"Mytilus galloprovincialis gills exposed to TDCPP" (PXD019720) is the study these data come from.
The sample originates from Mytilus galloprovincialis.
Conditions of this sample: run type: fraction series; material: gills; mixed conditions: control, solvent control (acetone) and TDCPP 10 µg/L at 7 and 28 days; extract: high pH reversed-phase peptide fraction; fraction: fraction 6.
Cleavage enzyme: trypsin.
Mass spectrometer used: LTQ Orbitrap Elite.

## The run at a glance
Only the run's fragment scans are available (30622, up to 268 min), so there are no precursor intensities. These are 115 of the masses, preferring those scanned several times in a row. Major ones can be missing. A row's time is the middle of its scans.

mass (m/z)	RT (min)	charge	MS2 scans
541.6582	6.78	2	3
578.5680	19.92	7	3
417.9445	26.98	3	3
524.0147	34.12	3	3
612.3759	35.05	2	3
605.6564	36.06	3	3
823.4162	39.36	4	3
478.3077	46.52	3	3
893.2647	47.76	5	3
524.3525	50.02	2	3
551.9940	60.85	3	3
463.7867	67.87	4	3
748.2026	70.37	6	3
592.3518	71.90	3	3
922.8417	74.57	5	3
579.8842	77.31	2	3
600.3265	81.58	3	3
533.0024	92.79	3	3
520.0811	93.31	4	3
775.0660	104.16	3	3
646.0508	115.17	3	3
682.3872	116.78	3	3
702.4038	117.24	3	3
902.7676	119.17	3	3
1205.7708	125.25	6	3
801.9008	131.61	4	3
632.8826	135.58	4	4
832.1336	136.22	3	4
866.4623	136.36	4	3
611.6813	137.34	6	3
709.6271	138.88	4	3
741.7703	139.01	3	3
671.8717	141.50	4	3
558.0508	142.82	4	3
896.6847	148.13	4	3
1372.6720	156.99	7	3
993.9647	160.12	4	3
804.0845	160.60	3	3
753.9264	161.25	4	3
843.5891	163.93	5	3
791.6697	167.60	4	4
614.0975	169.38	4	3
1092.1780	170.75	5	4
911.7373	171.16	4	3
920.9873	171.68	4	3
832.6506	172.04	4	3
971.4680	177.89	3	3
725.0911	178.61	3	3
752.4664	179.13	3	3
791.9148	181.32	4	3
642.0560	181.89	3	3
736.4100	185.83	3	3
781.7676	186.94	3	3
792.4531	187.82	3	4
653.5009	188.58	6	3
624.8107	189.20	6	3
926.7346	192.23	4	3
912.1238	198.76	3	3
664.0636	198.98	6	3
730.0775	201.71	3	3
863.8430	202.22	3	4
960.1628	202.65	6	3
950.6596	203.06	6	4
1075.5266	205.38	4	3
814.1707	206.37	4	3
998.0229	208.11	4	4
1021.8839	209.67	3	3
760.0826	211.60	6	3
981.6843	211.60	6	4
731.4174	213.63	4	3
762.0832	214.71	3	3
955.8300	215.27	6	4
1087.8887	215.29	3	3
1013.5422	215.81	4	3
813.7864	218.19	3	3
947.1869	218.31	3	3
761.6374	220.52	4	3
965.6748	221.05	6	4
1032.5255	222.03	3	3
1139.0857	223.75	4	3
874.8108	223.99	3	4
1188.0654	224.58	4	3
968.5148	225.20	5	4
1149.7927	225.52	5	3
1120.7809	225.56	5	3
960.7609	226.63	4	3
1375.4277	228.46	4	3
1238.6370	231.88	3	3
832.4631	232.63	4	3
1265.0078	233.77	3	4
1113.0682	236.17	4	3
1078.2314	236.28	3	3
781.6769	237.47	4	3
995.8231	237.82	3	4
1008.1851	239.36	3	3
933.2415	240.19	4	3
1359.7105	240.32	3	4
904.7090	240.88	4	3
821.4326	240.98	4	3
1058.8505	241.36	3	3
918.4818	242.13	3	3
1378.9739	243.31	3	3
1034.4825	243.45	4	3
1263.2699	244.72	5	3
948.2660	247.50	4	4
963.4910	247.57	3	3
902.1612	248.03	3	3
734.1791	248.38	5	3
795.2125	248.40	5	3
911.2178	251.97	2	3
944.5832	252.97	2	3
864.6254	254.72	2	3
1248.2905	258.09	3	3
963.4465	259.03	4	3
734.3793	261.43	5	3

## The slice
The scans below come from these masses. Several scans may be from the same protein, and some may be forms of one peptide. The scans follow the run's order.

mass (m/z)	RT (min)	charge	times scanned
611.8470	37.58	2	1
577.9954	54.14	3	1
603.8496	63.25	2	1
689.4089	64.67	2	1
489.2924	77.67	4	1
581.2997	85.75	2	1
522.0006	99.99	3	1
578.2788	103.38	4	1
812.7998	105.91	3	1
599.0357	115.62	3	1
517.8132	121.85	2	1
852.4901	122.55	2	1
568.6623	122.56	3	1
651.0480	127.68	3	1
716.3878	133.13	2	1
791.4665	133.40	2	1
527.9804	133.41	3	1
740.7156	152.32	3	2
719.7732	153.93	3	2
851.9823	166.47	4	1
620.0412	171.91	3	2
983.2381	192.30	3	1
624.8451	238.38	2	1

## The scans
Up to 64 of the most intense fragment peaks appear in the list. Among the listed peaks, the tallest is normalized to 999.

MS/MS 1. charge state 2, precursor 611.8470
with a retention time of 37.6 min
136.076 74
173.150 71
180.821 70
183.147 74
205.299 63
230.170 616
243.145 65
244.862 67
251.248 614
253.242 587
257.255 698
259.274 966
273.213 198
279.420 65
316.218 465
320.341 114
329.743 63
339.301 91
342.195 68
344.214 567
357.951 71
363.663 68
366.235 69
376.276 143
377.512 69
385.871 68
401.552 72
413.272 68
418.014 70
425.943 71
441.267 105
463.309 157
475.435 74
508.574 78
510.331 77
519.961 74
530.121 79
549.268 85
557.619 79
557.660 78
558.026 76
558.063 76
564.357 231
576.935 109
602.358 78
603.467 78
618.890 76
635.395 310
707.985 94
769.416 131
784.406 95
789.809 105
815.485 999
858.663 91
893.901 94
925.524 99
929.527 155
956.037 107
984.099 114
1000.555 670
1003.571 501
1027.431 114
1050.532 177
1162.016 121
Fragment matches:
y6-CH4SO+ 815.485
whole tag 230.170
b1+ 344.214
a1+ 316.218
y4+ 635.395
y3+ 564.357
y2+ 463.309
y1+ 376.276
b2+ 441.267
a2+ 413.272
Best hit: [+229.1629]-NPM[+15.9949]ATSK[+229.1629] (firm)
Source protein: Small nuclear ribonucleoprotein Sm D2 (MGAL_10B054381, A0A8B6F648)

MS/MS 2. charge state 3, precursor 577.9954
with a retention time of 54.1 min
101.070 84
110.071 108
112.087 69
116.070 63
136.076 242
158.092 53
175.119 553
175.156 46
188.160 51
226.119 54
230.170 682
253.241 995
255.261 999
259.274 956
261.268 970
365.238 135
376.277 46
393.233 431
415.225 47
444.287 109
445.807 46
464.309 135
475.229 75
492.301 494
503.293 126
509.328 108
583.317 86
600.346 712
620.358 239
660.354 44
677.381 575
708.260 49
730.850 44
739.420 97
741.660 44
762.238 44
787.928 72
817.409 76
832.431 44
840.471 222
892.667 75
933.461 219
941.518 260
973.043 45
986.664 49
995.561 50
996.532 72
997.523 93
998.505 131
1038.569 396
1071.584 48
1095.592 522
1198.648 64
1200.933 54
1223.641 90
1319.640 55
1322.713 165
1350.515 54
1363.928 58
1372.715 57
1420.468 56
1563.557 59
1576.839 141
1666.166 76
Fragment matches:
y5+ 600.346
whole tag 230.170
b4+ 677.381
y1+ 175.119
y10-NH3+ 1095.592
b2+ 492.301
b1+ 393.233
y9-NH3+ 1038.569
y8-NH3+ 941.518
imm(Y) 136.076
b3+ 620.358
y7-NH3+ 840.471
y12-NH3+ 1322.713
a2+ 464.309
a1+ 365.238
y4+ 503.293
y6-NH3+ 739.420
y11-NH3+ 1223.641
y5-NH3+ 583.317
imm(Q) 101.070
imm(R-NH3) 112.087
internal PQ 226.119
y1-NH3+ 158.092
b4-NH3+ 660.354
Best hit: [+229.1629]-YVQGPTTRPQTVR (firm)
Source protein: Uncharacterized protein (MGAL_10B021717, A0A8B6FP69)

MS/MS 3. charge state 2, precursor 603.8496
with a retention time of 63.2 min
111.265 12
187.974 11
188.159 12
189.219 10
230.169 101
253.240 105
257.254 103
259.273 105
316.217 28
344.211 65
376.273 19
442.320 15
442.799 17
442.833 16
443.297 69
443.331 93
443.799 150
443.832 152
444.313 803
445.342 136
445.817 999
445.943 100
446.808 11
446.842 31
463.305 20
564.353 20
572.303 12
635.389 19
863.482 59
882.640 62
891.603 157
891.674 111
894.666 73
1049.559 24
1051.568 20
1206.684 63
Against scan 1, the neutral mass is about 15.99 Da lighter. Recurring here: that scan's b1+, y1+, y2+, y3+ and y4+.
Fragment matches:
whole tag 230.169
b1+ 344.211
parent+ 1206.684
y6+ 863.482
a1+ 316.217
y2+ 463.305
y3+ 564.353
y4+ 635.389
y1+ 376.273
b3+ 572.303
Best hit: [+229.1629]-NPMATSK[+229.1629] (good)
Source protein: Small nuclear ribonucleoprotein Sm D2 (MGAL_10B054381, A0A8B6F648)

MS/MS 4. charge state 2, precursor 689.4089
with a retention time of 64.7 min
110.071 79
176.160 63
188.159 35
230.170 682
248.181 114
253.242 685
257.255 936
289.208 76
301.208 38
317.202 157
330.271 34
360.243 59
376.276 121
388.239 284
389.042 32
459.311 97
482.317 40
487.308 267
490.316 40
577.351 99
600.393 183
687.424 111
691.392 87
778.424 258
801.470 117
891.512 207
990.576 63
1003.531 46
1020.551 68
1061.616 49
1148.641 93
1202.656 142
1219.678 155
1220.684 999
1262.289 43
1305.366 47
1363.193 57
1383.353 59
Fragment matches:
whole tag 230.170
b2+ 388.239
b3+ 487.308
y5+ 778.424
y6+ 891.512
b4+ 600.393
b1+ 317.202
y1+ 376.276
b6+ 801.470
b5+ 687.424
y3+ 577.351
a3+ 459.311
y4+ 691.392
a1+ 289.208
y7+ 990.576
a2+ 360.243
y8+ 1061.616
y2+ 490.316
Best hit: [+229.1629]-SAVLSNSNK[+229.1629] (firm)
Source protein: C1q domain-containing protein (MGAL_10B077345, A0A8B6E1C7)

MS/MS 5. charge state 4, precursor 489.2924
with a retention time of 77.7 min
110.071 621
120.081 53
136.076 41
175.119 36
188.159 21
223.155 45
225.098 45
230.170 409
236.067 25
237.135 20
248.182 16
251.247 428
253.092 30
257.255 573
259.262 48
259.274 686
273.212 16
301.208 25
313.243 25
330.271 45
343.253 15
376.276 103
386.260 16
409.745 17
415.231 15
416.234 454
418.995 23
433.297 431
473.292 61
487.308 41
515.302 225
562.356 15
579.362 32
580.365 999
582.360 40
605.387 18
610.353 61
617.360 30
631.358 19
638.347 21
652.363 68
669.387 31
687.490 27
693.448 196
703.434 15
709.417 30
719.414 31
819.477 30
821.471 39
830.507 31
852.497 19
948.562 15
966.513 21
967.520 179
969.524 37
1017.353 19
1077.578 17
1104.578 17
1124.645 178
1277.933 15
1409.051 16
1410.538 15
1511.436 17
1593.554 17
Fragment matches:
y3+ 580.365
imm(H) 110.071
b2+ 416.234
y2+ 433.297
whole tag 230.170
b3+ 515.302
y4+ 693.448
b6+ 1124.645
y1+ 376.276
b4+ 652.363
internal HK[+229.1629]D 610.353
internal K[+229.1629]D 473.292
imm(F) 120.081
internal DH-CO 225.098
a3+ 487.308
y5+ 830.507
internal DH 253.092
internal DVHK[+229.1629] 709.417
b1+ 301.208
internal VH 237.135
b7++ 631.358
a1+ 273.212
y3-H2O+ 562.356
Best hit: [+229.1629]-ADVHK[+229.1629]DHIFGK[+229.1629] (firm)
Source protein: Large ribosomal subunit protein uL18 (MGAL_10B016514, A0A8B6GGN9)

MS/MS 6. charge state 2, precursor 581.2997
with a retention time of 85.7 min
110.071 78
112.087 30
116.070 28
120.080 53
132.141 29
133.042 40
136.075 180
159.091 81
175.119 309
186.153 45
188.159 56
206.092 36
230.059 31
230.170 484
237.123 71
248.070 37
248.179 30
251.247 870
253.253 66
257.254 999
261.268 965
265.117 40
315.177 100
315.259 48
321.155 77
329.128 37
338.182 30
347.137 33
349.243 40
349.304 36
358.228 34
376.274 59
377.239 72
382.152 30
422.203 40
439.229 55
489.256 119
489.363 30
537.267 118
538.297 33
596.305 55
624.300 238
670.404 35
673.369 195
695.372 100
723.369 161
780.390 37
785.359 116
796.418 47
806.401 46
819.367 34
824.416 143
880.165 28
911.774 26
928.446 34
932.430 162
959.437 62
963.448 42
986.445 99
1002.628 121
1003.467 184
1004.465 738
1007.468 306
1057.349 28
Fragment matches:
whole tag 230.170
y1+ 175.119
b3+ 624.300
imm(Y) 136.075
b4+ 723.369
b5+ 824.416
b2+ 537.267
y6+ 785.359
a4+ 695.372
y2-NH3+ 321.155
b1+ 377.239
a3+ 596.305
y3+ 439.229
imm(F) 120.080
a5+ 796.418
b5-H2O+ 806.401
a1+ 349.243
y3-NH3+ 422.203
imm(C(cam)) 133.042
internal C[+57.0215]SV-H2O 329.128
y4+ 538.297
internal C[+57.0215]SV 347.137
y2+ 338.182
imm(R-NH3) 112.087
Best hit: [+229.1629]-FC[+57.0215]SVTYR (firm)
Source protein: Arsenite methyltransferase (MGAL_10B025177, A0A8B6F131)

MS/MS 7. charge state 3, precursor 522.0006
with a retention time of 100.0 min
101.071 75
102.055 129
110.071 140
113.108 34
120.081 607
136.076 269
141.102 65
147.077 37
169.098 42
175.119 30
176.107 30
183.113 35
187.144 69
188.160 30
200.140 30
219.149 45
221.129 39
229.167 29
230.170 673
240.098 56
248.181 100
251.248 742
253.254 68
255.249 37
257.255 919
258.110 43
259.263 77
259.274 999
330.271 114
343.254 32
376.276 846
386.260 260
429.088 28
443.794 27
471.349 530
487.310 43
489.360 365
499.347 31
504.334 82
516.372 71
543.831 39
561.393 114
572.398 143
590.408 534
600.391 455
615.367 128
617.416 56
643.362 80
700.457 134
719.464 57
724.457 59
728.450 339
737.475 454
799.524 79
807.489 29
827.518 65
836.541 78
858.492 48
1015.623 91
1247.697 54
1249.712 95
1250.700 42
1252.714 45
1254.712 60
Fragment matches:
y1+ 376.276
whole tag 230.170
imm(F) 120.081
y3+ 590.408
b2+ 471.349
b3+ 600.391
y4+ 737.475
y2+ 489.360
b4+ 728.450
a3+ 572.398
a4+ 700.457
imm(E) 102.055
internal K[+229.1629]EQ 615.367
a5+ 799.524
y5+ 836.541
imm(Q) 101.071
b5+ 827.518
y4-H2O+ 719.464
internal EQ-H2O 240.098
internal EQ 258.110
internal K[+229.1629]E 487.310
Best hit: LK[+229.1629]EQVFTIK[+229.1629] (firm)
Source protein: Rho GDP-dissociation inhibitor 3 (MGAL_10B057277, A0A8B6CIZ4)

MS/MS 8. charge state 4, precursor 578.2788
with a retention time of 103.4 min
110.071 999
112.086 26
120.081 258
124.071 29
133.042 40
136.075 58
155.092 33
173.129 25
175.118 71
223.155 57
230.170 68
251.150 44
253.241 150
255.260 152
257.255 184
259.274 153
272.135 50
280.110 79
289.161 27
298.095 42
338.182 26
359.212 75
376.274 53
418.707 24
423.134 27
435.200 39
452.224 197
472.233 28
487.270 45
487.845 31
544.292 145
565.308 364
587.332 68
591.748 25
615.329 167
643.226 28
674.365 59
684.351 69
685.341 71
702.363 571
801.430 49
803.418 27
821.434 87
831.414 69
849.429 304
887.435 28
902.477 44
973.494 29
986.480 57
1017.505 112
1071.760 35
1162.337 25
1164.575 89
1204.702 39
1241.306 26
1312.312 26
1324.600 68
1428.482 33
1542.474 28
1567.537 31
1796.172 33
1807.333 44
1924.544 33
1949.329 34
Fragment matches:
imm(H) 110.071
y5+ 702.363
y4+ 565.308
imm(F) 120.081
y3+ 452.224
b4+ 615.329
b3+ 544.292
b1+ 359.212
y5-NH3+ 685.341
y1+ 175.118
a4+ 587.332
whole tag 230.170
imm(Y) 136.075
internal HI-CO 223.155
y2-NH3+ 272.135
y6+ 801.430
b2+ 487.270
internal HI 251.150
internal HC[+57.0215] 298.095
imm(C(cam)) 133.042
y3-NH3+ 435.200
internal C[+57.0215]FD 423.134
y2+ 289.161
imm(R-NH3) 112.086
Best hit: [+229.1629]-EQGATYHC[+57.0215]FDAVHIYNR (firm)
Source protein: Uncharacterized protein (AM593_01448, A0A3R5Q379)

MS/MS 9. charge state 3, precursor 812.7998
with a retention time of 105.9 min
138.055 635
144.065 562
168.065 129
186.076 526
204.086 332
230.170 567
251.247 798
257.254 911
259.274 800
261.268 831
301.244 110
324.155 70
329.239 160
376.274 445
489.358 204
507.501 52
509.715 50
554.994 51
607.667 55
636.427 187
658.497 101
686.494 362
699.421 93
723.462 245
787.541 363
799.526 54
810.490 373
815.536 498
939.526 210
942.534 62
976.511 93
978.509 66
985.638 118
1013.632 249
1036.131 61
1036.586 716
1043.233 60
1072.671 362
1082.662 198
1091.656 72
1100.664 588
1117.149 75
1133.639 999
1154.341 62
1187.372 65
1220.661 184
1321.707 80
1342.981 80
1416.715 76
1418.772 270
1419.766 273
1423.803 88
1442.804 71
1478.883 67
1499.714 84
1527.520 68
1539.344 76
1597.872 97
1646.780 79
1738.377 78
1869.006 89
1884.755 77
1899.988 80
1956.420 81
Fragment matches:
y8+ 1133.639
y7+ 1036.586
HexNAc fragment 138.055
b6+ 1100.664
whole tag 230.170
HexNAc fragment 144.065
HexNAc-H2O 186.076
b3+ 815.536
y1+ 376.274
y5+ 810.490
a3+ 787.541
b2+ 686.494
a6+ 1072.671
HexNAc 204.086
y11+ M+1 1419.766
y11+ 1418.772
b5+ 1013.632
y4+ 723.462
y6+ 939.526
y2+ 489.358
b6-H2O+ 1082.662
y3+ 636.427
y9+ 1220.661
b1+ 329.239
HexNAc-2H2O 168.065
a5+ 985.638
a1+ 301.244
a2+ 658.497
b11+ 1597.872
b9+ 1423.803
y10+ 1321.707
Y0++ 1117.149
internal PPE 324.155
Best hit: [+229.1629]-VK[+229.1629]EPTSPPESSFIK[+229.1629] with O-linked sugar of composition HexNAc1 (+203.079 Da); the site is not settled (good)
Source protein: Endoplasmic reticulum resident protein 44 (MGAL_10B003642, A0A8B6H228)

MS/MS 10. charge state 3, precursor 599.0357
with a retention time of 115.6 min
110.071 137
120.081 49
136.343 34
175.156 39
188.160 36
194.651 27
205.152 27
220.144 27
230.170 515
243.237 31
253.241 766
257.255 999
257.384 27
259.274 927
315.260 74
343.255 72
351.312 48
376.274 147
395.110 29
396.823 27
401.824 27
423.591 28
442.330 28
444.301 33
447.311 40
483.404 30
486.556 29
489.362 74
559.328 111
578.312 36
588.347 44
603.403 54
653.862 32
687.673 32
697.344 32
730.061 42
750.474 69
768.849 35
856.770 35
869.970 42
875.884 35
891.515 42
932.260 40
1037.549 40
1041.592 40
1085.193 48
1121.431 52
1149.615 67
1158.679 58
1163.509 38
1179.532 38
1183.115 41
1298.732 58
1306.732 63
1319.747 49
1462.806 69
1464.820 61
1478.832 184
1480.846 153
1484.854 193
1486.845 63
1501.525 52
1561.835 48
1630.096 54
Fragment matches:
whole tag 230.170
y1+ 376.274
b3+ 559.328
a1+ 315.260
y2+ 489.362
b1+ 343.255
y4+ 750.474
b7+ 1306.732
y3+ 603.403
imm(F) 120.081
b6-NH3++ 588.347
b2+ 444.301
b7++ 653.862
Best hit: [+229.1629]-ITDK[+229.1629]EFNIK[+229.1629] (good)
Source protein: Glycerol-3-phosphate dehydrogenase (MGAL_10B063927, A0A8B6FJG6)

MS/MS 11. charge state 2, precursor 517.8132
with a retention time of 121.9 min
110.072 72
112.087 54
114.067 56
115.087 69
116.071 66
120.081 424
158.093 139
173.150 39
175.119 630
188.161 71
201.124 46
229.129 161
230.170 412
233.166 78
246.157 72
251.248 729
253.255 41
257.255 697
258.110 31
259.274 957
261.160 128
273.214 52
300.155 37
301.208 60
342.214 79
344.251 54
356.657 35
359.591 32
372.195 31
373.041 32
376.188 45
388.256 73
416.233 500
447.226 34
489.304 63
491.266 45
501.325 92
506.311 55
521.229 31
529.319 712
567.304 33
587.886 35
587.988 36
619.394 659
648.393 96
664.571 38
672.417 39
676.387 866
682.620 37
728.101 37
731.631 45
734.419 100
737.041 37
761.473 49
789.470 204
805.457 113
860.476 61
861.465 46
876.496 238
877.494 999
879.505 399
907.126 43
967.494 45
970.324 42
Fragment matches:
b4+ 676.387
b3+ 529.319
y5+ 619.394
y1+ 175.119
b2+ 416.233
imm(F) 120.081
whole tag 230.170
b5+ 789.470
y2-NH3+ 229.129
y1-NH3+ 158.093
internal IF 261.160
y6+ 734.419
a4+ 648.393
a3+ 501.325
y3-NH3+ 342.214
internal IF-CO 233.166
y2+ 246.157
b1+ 301.208
y4+ 506.311
imm(R-NH3) 112.087
a1+ 273.214
a5+ 761.473
internal DIF 376.188
Best hit: [+229.1629]-ADIFLAR (good)
Source protein: Caspase 2 (MGAL_10B042331, A0A8B6BZ93)

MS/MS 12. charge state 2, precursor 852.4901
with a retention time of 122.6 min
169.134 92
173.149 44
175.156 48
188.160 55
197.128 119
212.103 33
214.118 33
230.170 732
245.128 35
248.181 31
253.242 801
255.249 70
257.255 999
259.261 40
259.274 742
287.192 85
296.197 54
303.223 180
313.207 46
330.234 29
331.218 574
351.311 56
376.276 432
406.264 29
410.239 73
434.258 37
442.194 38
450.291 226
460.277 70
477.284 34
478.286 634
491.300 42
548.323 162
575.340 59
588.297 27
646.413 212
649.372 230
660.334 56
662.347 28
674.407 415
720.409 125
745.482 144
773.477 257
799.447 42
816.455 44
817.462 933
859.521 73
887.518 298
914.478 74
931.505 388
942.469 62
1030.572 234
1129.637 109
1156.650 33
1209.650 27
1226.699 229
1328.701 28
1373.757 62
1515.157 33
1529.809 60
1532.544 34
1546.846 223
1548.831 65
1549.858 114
Fragment matches:
y6+ 817.462
whole tag 230.170
b2+ 478.286
b1+ 331.218
y1+ 376.276
b4+ 674.407
y7+ 931.505
b6+ 887.518
b5+ 773.477
y8+ 1030.572
y4+ 649.372
y10+ 1226.699
a2+ 450.291
a4+ 646.413
a1+ 303.223
y3+ 548.323
a5+ 745.482
y5+ 720.409
internal PV 197.128
y9+ 1129.637
internal PV-CO 169.134
y7-NH3+ 914.478
a6+ 859.521
internal PVVN 410.239
b2-H2O+ 460.277
y11+ 1373.757
b3+ 575.340
internal PVV 296.197
y2+ 491.300
y6-H2O+ 799.447
internal PATGD 442.194
internal FP 245.128
b9+ 1156.650
internal VN 214.118
internal NP 212.103
b11+ 1328.701
Best hit: [+229.1629]-TFPVVNPATGDK[+229.1629] (firm)
Source protein: Omega-crystallin (MGAL_10B023521, A0A8B6GKQ4)

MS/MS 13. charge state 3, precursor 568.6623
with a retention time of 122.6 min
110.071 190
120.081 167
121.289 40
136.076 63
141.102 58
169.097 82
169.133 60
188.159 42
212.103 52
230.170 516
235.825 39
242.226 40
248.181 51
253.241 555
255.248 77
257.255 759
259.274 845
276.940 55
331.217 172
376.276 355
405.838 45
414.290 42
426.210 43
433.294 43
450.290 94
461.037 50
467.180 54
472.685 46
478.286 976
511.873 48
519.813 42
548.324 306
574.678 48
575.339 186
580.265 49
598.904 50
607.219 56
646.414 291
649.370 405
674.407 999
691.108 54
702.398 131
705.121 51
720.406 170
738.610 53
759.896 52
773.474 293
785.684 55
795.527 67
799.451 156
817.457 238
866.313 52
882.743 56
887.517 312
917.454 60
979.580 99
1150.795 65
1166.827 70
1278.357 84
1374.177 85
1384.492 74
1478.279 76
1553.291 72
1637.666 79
Same neutral mass as scan 12, at another charge and at about the same time. The peaks in common include scan 12's b4+, b5+, b6+, y1+, y3+, y4+, y5+ and y6+.
Fragment matches:
b4+ 674.407
b2+ 478.286
whole tag 230.170
y4+ 649.370
y1+ 376.276
b6+ 887.517
y3+ 548.324
b5+ 773.474
a4+ 646.414
y6+ 817.457
b3+ 575.339
b1+ 331.217
y5+ 720.406
imm(F) 120.081
y6-H2O+ 799.451
y5-H2O+ 702.398
a2+ 450.290
internal PA 169.097
internal PA-CO 141.102
internal NP 212.103
Best hit: [+229.1629]-TFPVVNPATGDK[+229.1629] (firm)
Source protein: Omega-crystallin (MGAL_10B023521, A0A8B6GKQ4)

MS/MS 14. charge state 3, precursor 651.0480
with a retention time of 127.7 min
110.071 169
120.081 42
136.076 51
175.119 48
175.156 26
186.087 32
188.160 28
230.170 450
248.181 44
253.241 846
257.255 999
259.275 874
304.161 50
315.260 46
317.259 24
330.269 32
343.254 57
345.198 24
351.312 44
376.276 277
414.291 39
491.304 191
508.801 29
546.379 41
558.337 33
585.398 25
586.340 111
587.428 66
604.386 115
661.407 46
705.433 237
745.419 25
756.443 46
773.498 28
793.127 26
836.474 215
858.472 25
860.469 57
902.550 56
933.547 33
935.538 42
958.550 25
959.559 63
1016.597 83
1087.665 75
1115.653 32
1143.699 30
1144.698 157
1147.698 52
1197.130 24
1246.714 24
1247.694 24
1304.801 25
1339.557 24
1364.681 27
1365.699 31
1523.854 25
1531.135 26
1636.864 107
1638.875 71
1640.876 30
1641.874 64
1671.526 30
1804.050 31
Fragment matches:
whole tag 230.170
y1+ 376.276
y4+ 705.433
y5+ 836.474
y2+ 491.304
y3+ 604.386
b4+ 1016.597
a5+ 1087.665
b1+ 587.428
b3+ 902.550
y6+ 935.538
b5++ 558.337
b5+ 1115.653
b4++ 508.801
b2+ 773.498
b6+ 1246.714
Best hit: [+229.1629]-K[+229.1629]WENVMTIDK[+229.1629] (good); else [+229.1629]-K[+229.1629]WENVMTLDK[+229.1629] (speculative)
The sequence fits with Ile and with Leu.
Source protein: alpha-L-fucosidase (MGAL_10B001413, A0A8B6EZJ5)

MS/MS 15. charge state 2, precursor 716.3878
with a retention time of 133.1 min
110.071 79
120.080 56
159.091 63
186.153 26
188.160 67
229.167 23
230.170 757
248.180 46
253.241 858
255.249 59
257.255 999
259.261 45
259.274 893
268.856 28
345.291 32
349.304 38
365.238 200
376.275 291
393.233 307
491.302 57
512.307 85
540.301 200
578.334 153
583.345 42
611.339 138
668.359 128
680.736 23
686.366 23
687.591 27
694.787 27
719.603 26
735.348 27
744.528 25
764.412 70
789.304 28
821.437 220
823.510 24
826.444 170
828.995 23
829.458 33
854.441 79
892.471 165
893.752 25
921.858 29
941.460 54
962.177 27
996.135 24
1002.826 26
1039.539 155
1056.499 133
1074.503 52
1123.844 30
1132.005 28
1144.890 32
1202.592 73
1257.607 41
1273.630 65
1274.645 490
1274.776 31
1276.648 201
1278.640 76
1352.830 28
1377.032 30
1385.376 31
Fragment matches:
whole tag 230.170
b1+ 393.233
y1+ 376.275
y5+ 821.437
a1+ 365.238
b2+ 540.301
a5+ 826.444
y6+ 892.471
y7+ 1039.539
y3+ 578.334
b3+ 611.339
b7+ 1056.499
b4+ 668.359
a2+ 512.307
b5+ 854.441
y4+ 764.412
imm(W) 159.091
y2+ 491.302
imm(F) 120.080
a3+ 583.345
Best hit: [+229.1629]-YFAGWSDK[+229.1629] (firm)
Source protein: Omega-crystallin (MGAL_10B023521, A0A8B6GKQ4)

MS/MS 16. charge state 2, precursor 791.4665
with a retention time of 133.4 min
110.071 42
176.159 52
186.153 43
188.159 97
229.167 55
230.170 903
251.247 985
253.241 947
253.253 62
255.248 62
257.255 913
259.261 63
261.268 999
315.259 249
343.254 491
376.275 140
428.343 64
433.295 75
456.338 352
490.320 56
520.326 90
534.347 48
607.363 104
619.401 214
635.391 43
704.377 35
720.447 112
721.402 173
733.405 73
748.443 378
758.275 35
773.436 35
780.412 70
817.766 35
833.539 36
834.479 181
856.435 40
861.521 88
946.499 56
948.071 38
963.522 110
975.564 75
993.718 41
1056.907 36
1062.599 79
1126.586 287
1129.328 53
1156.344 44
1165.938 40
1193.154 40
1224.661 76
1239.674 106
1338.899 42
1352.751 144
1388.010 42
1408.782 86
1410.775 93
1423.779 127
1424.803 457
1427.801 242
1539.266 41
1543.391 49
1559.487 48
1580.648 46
Fragment matches:
whole tag 230.170
b1+ 343.254
b4+ 748.443
b2+ 456.338
y8+ 1126.586
a1+ 315.259
b3+ 619.401
y6+ 834.479
y5+ 721.402
y1+ 376.275
a4+ 720.447
y7+ 963.522
y9+ 1239.674
y4+ 607.363
y3+ 520.326
b5+ 861.521
b7+ 1062.599
y2+ 433.295
b6+ 975.564
a2+ 428.343
y7-NH3+ 946.499
y5-NH3+ 704.377
Best hit: [+229.1629]-LIYELNSSGK[+229.1629] (firm)
Source protein: Cilia- and flagella-associated protein 70 (MGAL_10B035519, A0A8B6DL90)

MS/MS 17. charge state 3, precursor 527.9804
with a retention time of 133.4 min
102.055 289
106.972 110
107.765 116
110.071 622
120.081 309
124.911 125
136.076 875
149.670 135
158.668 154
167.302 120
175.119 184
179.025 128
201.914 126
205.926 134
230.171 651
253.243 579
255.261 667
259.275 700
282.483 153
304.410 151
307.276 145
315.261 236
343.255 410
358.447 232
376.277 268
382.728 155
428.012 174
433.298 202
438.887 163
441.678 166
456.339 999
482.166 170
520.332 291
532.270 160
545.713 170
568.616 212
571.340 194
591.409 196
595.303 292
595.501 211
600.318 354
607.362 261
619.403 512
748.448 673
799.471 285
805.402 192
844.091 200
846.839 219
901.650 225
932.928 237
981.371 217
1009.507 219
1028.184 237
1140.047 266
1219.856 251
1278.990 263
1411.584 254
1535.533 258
The same neutral mass as scan 16, at another charge and at about the same time. The peaks in common include scan 16's b1+, b2+, b3+, b4+, y1+, y2+, y3+ and y4+.
Fragment matches:
b2+ 456.339
imm(Y) 136.076
b4+ 748.448
whole tag 230.171
b3+ 619.403
b1+ 343.255
y3+ 520.332
imm(E) 102.055
y1+ 376.277
y4+ 607.362
a1+ 315.261
y2+ 433.298
a3+ 591.409
Best hit: [+229.1629]-LIYELNSSGK[+229.1629] (firm)
Source protein: Cilia- and flagella-associated protein 70 (MGAL_10B035519, A0A8B6DL90)

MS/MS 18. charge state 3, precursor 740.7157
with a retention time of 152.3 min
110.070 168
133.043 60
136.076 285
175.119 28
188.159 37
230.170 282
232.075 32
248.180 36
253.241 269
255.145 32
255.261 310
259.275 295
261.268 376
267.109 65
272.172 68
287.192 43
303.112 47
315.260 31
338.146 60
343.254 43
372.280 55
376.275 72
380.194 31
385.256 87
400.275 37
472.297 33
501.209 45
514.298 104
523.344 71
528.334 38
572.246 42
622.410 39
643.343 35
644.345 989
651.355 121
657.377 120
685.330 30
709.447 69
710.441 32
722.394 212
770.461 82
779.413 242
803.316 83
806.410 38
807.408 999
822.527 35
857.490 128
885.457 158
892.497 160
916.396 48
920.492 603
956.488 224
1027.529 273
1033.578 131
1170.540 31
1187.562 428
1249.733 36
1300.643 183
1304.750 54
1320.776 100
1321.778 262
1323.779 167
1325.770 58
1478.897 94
Fragment matches:
b5+ 807.408
b4+ 644.345
b6+ 920.492
y10+ 1187.562
imm(Y) 136.076
whole tag 230.170
y9+ 1027.529
a5+ 779.413
y8+ 956.488
y6+ 722.394
y11+ 1300.643
imm(H) 110.070
a6+ 892.497
y7+ 885.457
b7+ 1033.578
y5+ 651.355
y4+ 514.298
y3+ 385.256
y2+ 272.172
internal HE 267.109
internal AHE 338.146
imm(C(cam)) 133.043
internal C[+57.0215]AA 303.112
internal YAHE 501.209
b1+ 343.254
b2+ 472.297
internal C[+57.0215]A 232.075
y2-NH3+ 255.145
a1+ 315.260
y10-NH3+ 1170.540
internal HEL 380.194
y1+ 175.119
Best hit: [+229.1629]-IEGDYIIC[+57.0215]AAYAHELPR (firm)
Source protein: Large ribosomal subunit protein uL18 (MGAL_10B016514, A0A8B6GGN9)

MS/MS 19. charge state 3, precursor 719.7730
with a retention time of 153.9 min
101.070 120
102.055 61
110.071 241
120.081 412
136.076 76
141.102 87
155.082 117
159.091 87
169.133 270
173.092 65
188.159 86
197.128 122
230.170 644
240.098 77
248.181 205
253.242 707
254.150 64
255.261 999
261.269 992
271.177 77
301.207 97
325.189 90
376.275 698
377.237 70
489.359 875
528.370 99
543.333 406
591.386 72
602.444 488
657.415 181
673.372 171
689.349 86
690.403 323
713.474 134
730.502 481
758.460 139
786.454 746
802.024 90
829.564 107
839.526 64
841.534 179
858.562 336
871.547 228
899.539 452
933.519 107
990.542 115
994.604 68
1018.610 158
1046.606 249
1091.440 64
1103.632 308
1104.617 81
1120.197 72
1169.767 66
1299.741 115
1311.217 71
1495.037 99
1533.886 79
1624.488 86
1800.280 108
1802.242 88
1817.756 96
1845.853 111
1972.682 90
Fragment matches:
y2+ 489.359
b5+ 786.454
y1+ 376.275
whole tag 230.170
y3+ 602.444
y4+ 730.502
b6+ 899.539
imm(F) 120.081
y5+ 858.562
b8+ 1103.632
internal PV-CO 169.133
b7+ 1046.606
a6+ 871.547
b4+ 657.415
y5-NH3+ 841.534
internal GK[+229.1629]EE 673.372
a7+ 1018.610
a5+ 758.460
y4-NH3+ 713.474
internal PV 197.128
imm(Q) 101.070
internal GP 155.082
b10+ 1299.741
b3+ 528.370
internal PVQ 325.189
internal GPV 254.150
imm(E) 102.055
Best hit: IGK[+229.1629]EEIFGPVQQIIK[+229.1629] (firm)
Source protein: Omega-crystallin (MGAL_10B023521, A0A8B6GKQ4)

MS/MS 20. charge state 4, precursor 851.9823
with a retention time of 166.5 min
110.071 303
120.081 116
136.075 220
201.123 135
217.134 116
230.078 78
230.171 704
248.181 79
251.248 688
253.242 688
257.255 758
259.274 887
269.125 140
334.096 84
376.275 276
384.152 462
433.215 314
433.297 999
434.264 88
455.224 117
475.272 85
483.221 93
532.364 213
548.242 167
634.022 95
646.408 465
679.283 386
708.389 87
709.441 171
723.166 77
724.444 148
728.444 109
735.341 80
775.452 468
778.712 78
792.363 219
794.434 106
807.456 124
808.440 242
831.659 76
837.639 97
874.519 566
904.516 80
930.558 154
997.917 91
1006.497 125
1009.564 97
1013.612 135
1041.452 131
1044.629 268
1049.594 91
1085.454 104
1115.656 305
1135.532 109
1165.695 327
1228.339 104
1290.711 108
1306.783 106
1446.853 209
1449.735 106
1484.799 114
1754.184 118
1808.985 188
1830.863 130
Fragment matches:
y2+ 433.297
whole tag 230.171
y6+ 874.519
y5+ 775.452
y4+ 646.408
internal PGND 384.152
b7+ 1165.695
y9+ 1115.656
y1+ 376.275
y8+ 1044.629
b6+ 808.440
imm(Y) 136.075
y3+ 532.364
b10+ 1446.853
internal PGN 269.125
y21-NH3++ 1290.711
internal PGNDV 483.221
b3+ 475.272
b13++ 904.516
Best hit: [+229.1629]-SGTYAVK[+229.1629]PALPYTPGNDVAGIVENVGK[+229.1629] (firm)
Source protein: NADPH2:quinone reductase (MGAL_10B030749, A0A8B6CDB6)

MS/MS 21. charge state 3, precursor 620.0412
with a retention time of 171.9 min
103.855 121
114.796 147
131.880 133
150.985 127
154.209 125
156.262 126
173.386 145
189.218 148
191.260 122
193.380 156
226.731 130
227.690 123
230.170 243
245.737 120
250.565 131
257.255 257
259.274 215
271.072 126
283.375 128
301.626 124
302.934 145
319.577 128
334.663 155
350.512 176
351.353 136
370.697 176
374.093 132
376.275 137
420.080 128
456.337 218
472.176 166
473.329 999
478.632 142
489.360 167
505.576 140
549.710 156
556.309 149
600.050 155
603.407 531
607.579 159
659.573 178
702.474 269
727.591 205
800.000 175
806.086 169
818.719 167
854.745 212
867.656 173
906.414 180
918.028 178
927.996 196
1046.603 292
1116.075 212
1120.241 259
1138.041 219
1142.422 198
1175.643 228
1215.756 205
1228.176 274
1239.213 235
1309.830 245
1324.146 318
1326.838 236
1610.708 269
Fragment matches:
y2+ 473.329
b3+ 603.407
b8+ 1046.603
b4+ 702.474
whole tag 230.170
b9+ 1175.643
b2+ 456.337
y1+ 376.275
Best hit: [+229.1629]-ILFVASADEPIPK[+229.1629] (firm)
Source protein: G domain-containing protein (MGAL_10B012670, A0A8B6E0T8)

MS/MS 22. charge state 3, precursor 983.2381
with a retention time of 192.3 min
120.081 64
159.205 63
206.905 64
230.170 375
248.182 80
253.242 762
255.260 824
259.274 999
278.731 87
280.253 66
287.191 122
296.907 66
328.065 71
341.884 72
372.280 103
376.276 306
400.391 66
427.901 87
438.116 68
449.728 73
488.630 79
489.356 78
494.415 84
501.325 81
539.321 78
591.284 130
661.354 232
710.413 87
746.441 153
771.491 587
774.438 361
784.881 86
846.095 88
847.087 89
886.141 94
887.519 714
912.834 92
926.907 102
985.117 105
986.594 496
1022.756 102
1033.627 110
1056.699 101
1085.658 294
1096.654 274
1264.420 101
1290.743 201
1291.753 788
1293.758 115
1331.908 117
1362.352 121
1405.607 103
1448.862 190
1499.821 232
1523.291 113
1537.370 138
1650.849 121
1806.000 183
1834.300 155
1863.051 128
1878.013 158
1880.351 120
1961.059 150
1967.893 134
Fragment matches:
b6+ 887.519
y5+ 771.491
b7+ 986.594
whole tag 230.170
b5+ 774.438
y1+ 376.276
b8+ 1085.658
y8+ 1096.654
b12+ 1499.821
b4+ 661.354
y11+ 1448.862
a5+ 746.441
y15+ 1863.051
b1+ 287.191
a2+ 372.280
b3+ 501.325
y2+ 489.356
Best hit: [+229.1629]-GLTC[+57.0215]LLVVGIEDPVRPEVPNAIK[+229.1629] (firm)
Source protein: Calcium-transporting ATPase (MGAL_10B079547, A0A8B6CYD5)

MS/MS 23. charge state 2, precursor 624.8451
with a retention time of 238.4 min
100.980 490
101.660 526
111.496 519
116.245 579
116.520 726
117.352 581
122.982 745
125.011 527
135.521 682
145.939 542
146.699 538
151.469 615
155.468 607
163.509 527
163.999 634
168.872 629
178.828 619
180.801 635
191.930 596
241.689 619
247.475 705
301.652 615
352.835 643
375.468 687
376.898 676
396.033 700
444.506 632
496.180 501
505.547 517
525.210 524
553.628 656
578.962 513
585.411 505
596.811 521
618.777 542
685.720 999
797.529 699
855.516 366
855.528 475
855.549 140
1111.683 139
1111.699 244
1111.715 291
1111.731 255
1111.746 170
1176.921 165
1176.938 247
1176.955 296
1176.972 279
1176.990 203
Fragment matches: no assignments
Best hit: unknown

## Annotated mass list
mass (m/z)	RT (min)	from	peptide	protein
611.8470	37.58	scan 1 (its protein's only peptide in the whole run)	[+229.1629]-NPM[+15.9949]ATSK[+229.1629]	Small nuclear ribonucleoprotein Sm D2 (A0A8B6F648) (rests on one peptide)
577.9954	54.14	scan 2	[+229.1629]-YVQGPTTRPQTVR	Uncharacterized protein (A0A8B6FP69)
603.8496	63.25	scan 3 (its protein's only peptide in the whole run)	[+229.1629]-NPMATSK[+229.1629]	Small nuclear ribonucleoprotein Sm D2 (A0A8B6F648) (rests on one peptide)
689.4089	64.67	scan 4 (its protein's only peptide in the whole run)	[+229.1629]-SAVLSNSNK[+229.1629]	C1q domain-containing protein (A0A8B6E1C7) (rests on one peptide)
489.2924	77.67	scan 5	[+229.1629]-ADVHK[+229.1629]DHIFGK[+229.1629]	Large ribosomal subunit protein uL18 (A0A8B6GGN9)
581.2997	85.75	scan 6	[+229.1629]-FC[+57.0215]SVTYR	Arsenite methyltransferase (A0A8B6F131)
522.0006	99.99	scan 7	LK[+229.1629]EQVFTIK[+229.1629]	Rho GDP-dissociation inhibitor 3 (A0A8B6CIZ4)
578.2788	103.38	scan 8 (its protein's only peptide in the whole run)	[+229.1629]-EQGATYHC[+57.0215]FDAVHIYNR	Uncharacterized protein (A0A3R5Q379) (rests on one peptide)
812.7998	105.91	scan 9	[+229.1629]-VK[+229.1629]EPTSPPESSFIK[+229.1629] with O-linked sugar of composition HexNAc1 (+203.079 Da); the site is not settled	Endoplasmic reticulum resident protein 44 (A0A8B6H228)
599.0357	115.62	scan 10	[+229.1629]-ITDK[+229.1629]EFNIK[+229.1629]	Glycerol-3-phosphate dehydrogenase (A0A8B6FJG6)
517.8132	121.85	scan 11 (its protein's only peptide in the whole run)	[+229.1629]-ADIFLAR	Caspase 2 (A0A8B6BZ93) (rests on one peptide)
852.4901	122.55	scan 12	[+229.1629]-TFPVVNPATGDK[+229.1629]	Omega-crystallin (A0A8B6GKQ4)
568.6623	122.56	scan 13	[+229.1629]-TFPVVNPATGDK[+229.1629]	Omega-crystallin (A0A8B6GKQ4)
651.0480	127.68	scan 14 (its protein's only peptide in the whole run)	[+229.1629]-K[+229.1629]WENVMTIDK[+229.1629]	alpha-L-fucosidase (A0A8B6EZJ5) (rests on one peptide)
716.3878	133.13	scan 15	[+229.1629]-YFAGWSDK[+229.1629]	Omega-crystallin (A0A8B6GKQ4)
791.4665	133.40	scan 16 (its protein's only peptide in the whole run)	[+229.1629]-LIYELNSSGK[+229.1629]	Cilia- and flagella-associated protein 70 (A0A8B6DL90) (rests on one peptide)
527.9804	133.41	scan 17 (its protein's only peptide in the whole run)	[+229.1629]-LIYELNSSGK[+229.1629]	Cilia- and flagella-associated protein 70 (A0A8B6DL90) (rests on one peptide)
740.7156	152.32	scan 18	[+229.1629]-IEGDYIIC[+57.0215]AAYAHELPR	Large ribosomal subunit protein uL18 (A0A8B6GGN9)
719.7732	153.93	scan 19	IGK[+229.1629]EEIFGPVQQIIK[+229.1629]	Omega-crystallin (A0A8B6GKQ4)
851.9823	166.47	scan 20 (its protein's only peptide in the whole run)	[+229.1629]-SGTYAVK[+229.1629]PALPYTPGNDVAGIVENVGK[+229.1629]	NADPH2:quinone reductase (A0A8B6CDB6) (rests on one peptide)
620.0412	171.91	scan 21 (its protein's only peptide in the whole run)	[+229.1629]-ILFVASADEPIPK[+229.1629]	G domain-containing protein (A0A8B6E0T8) (rests on one peptide)
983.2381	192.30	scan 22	[+229.1629]-GLTC[+57.0215]LLVVGIEDPVRPEVPNAIK[+229.1629]	Calcium-transporting ATPase (A0A8B6CYD5)
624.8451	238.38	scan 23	unassigned	-

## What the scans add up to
- Scans 5 and 18: 2 peptides of Large ribosomal subunit protein uL18 (MGAL_10B016514, A0A8B6GGN9). These scans cover residues 69-85 and 190-200 of its 293 residues.
- Scans 12, 13, 15 and 19: 3 peptides of Omega-crystallin (MGAL_10B023521, A0A8B6GKQ4). These scans cover residues 31-42, 126-133 and 390-404 of its 540 residues.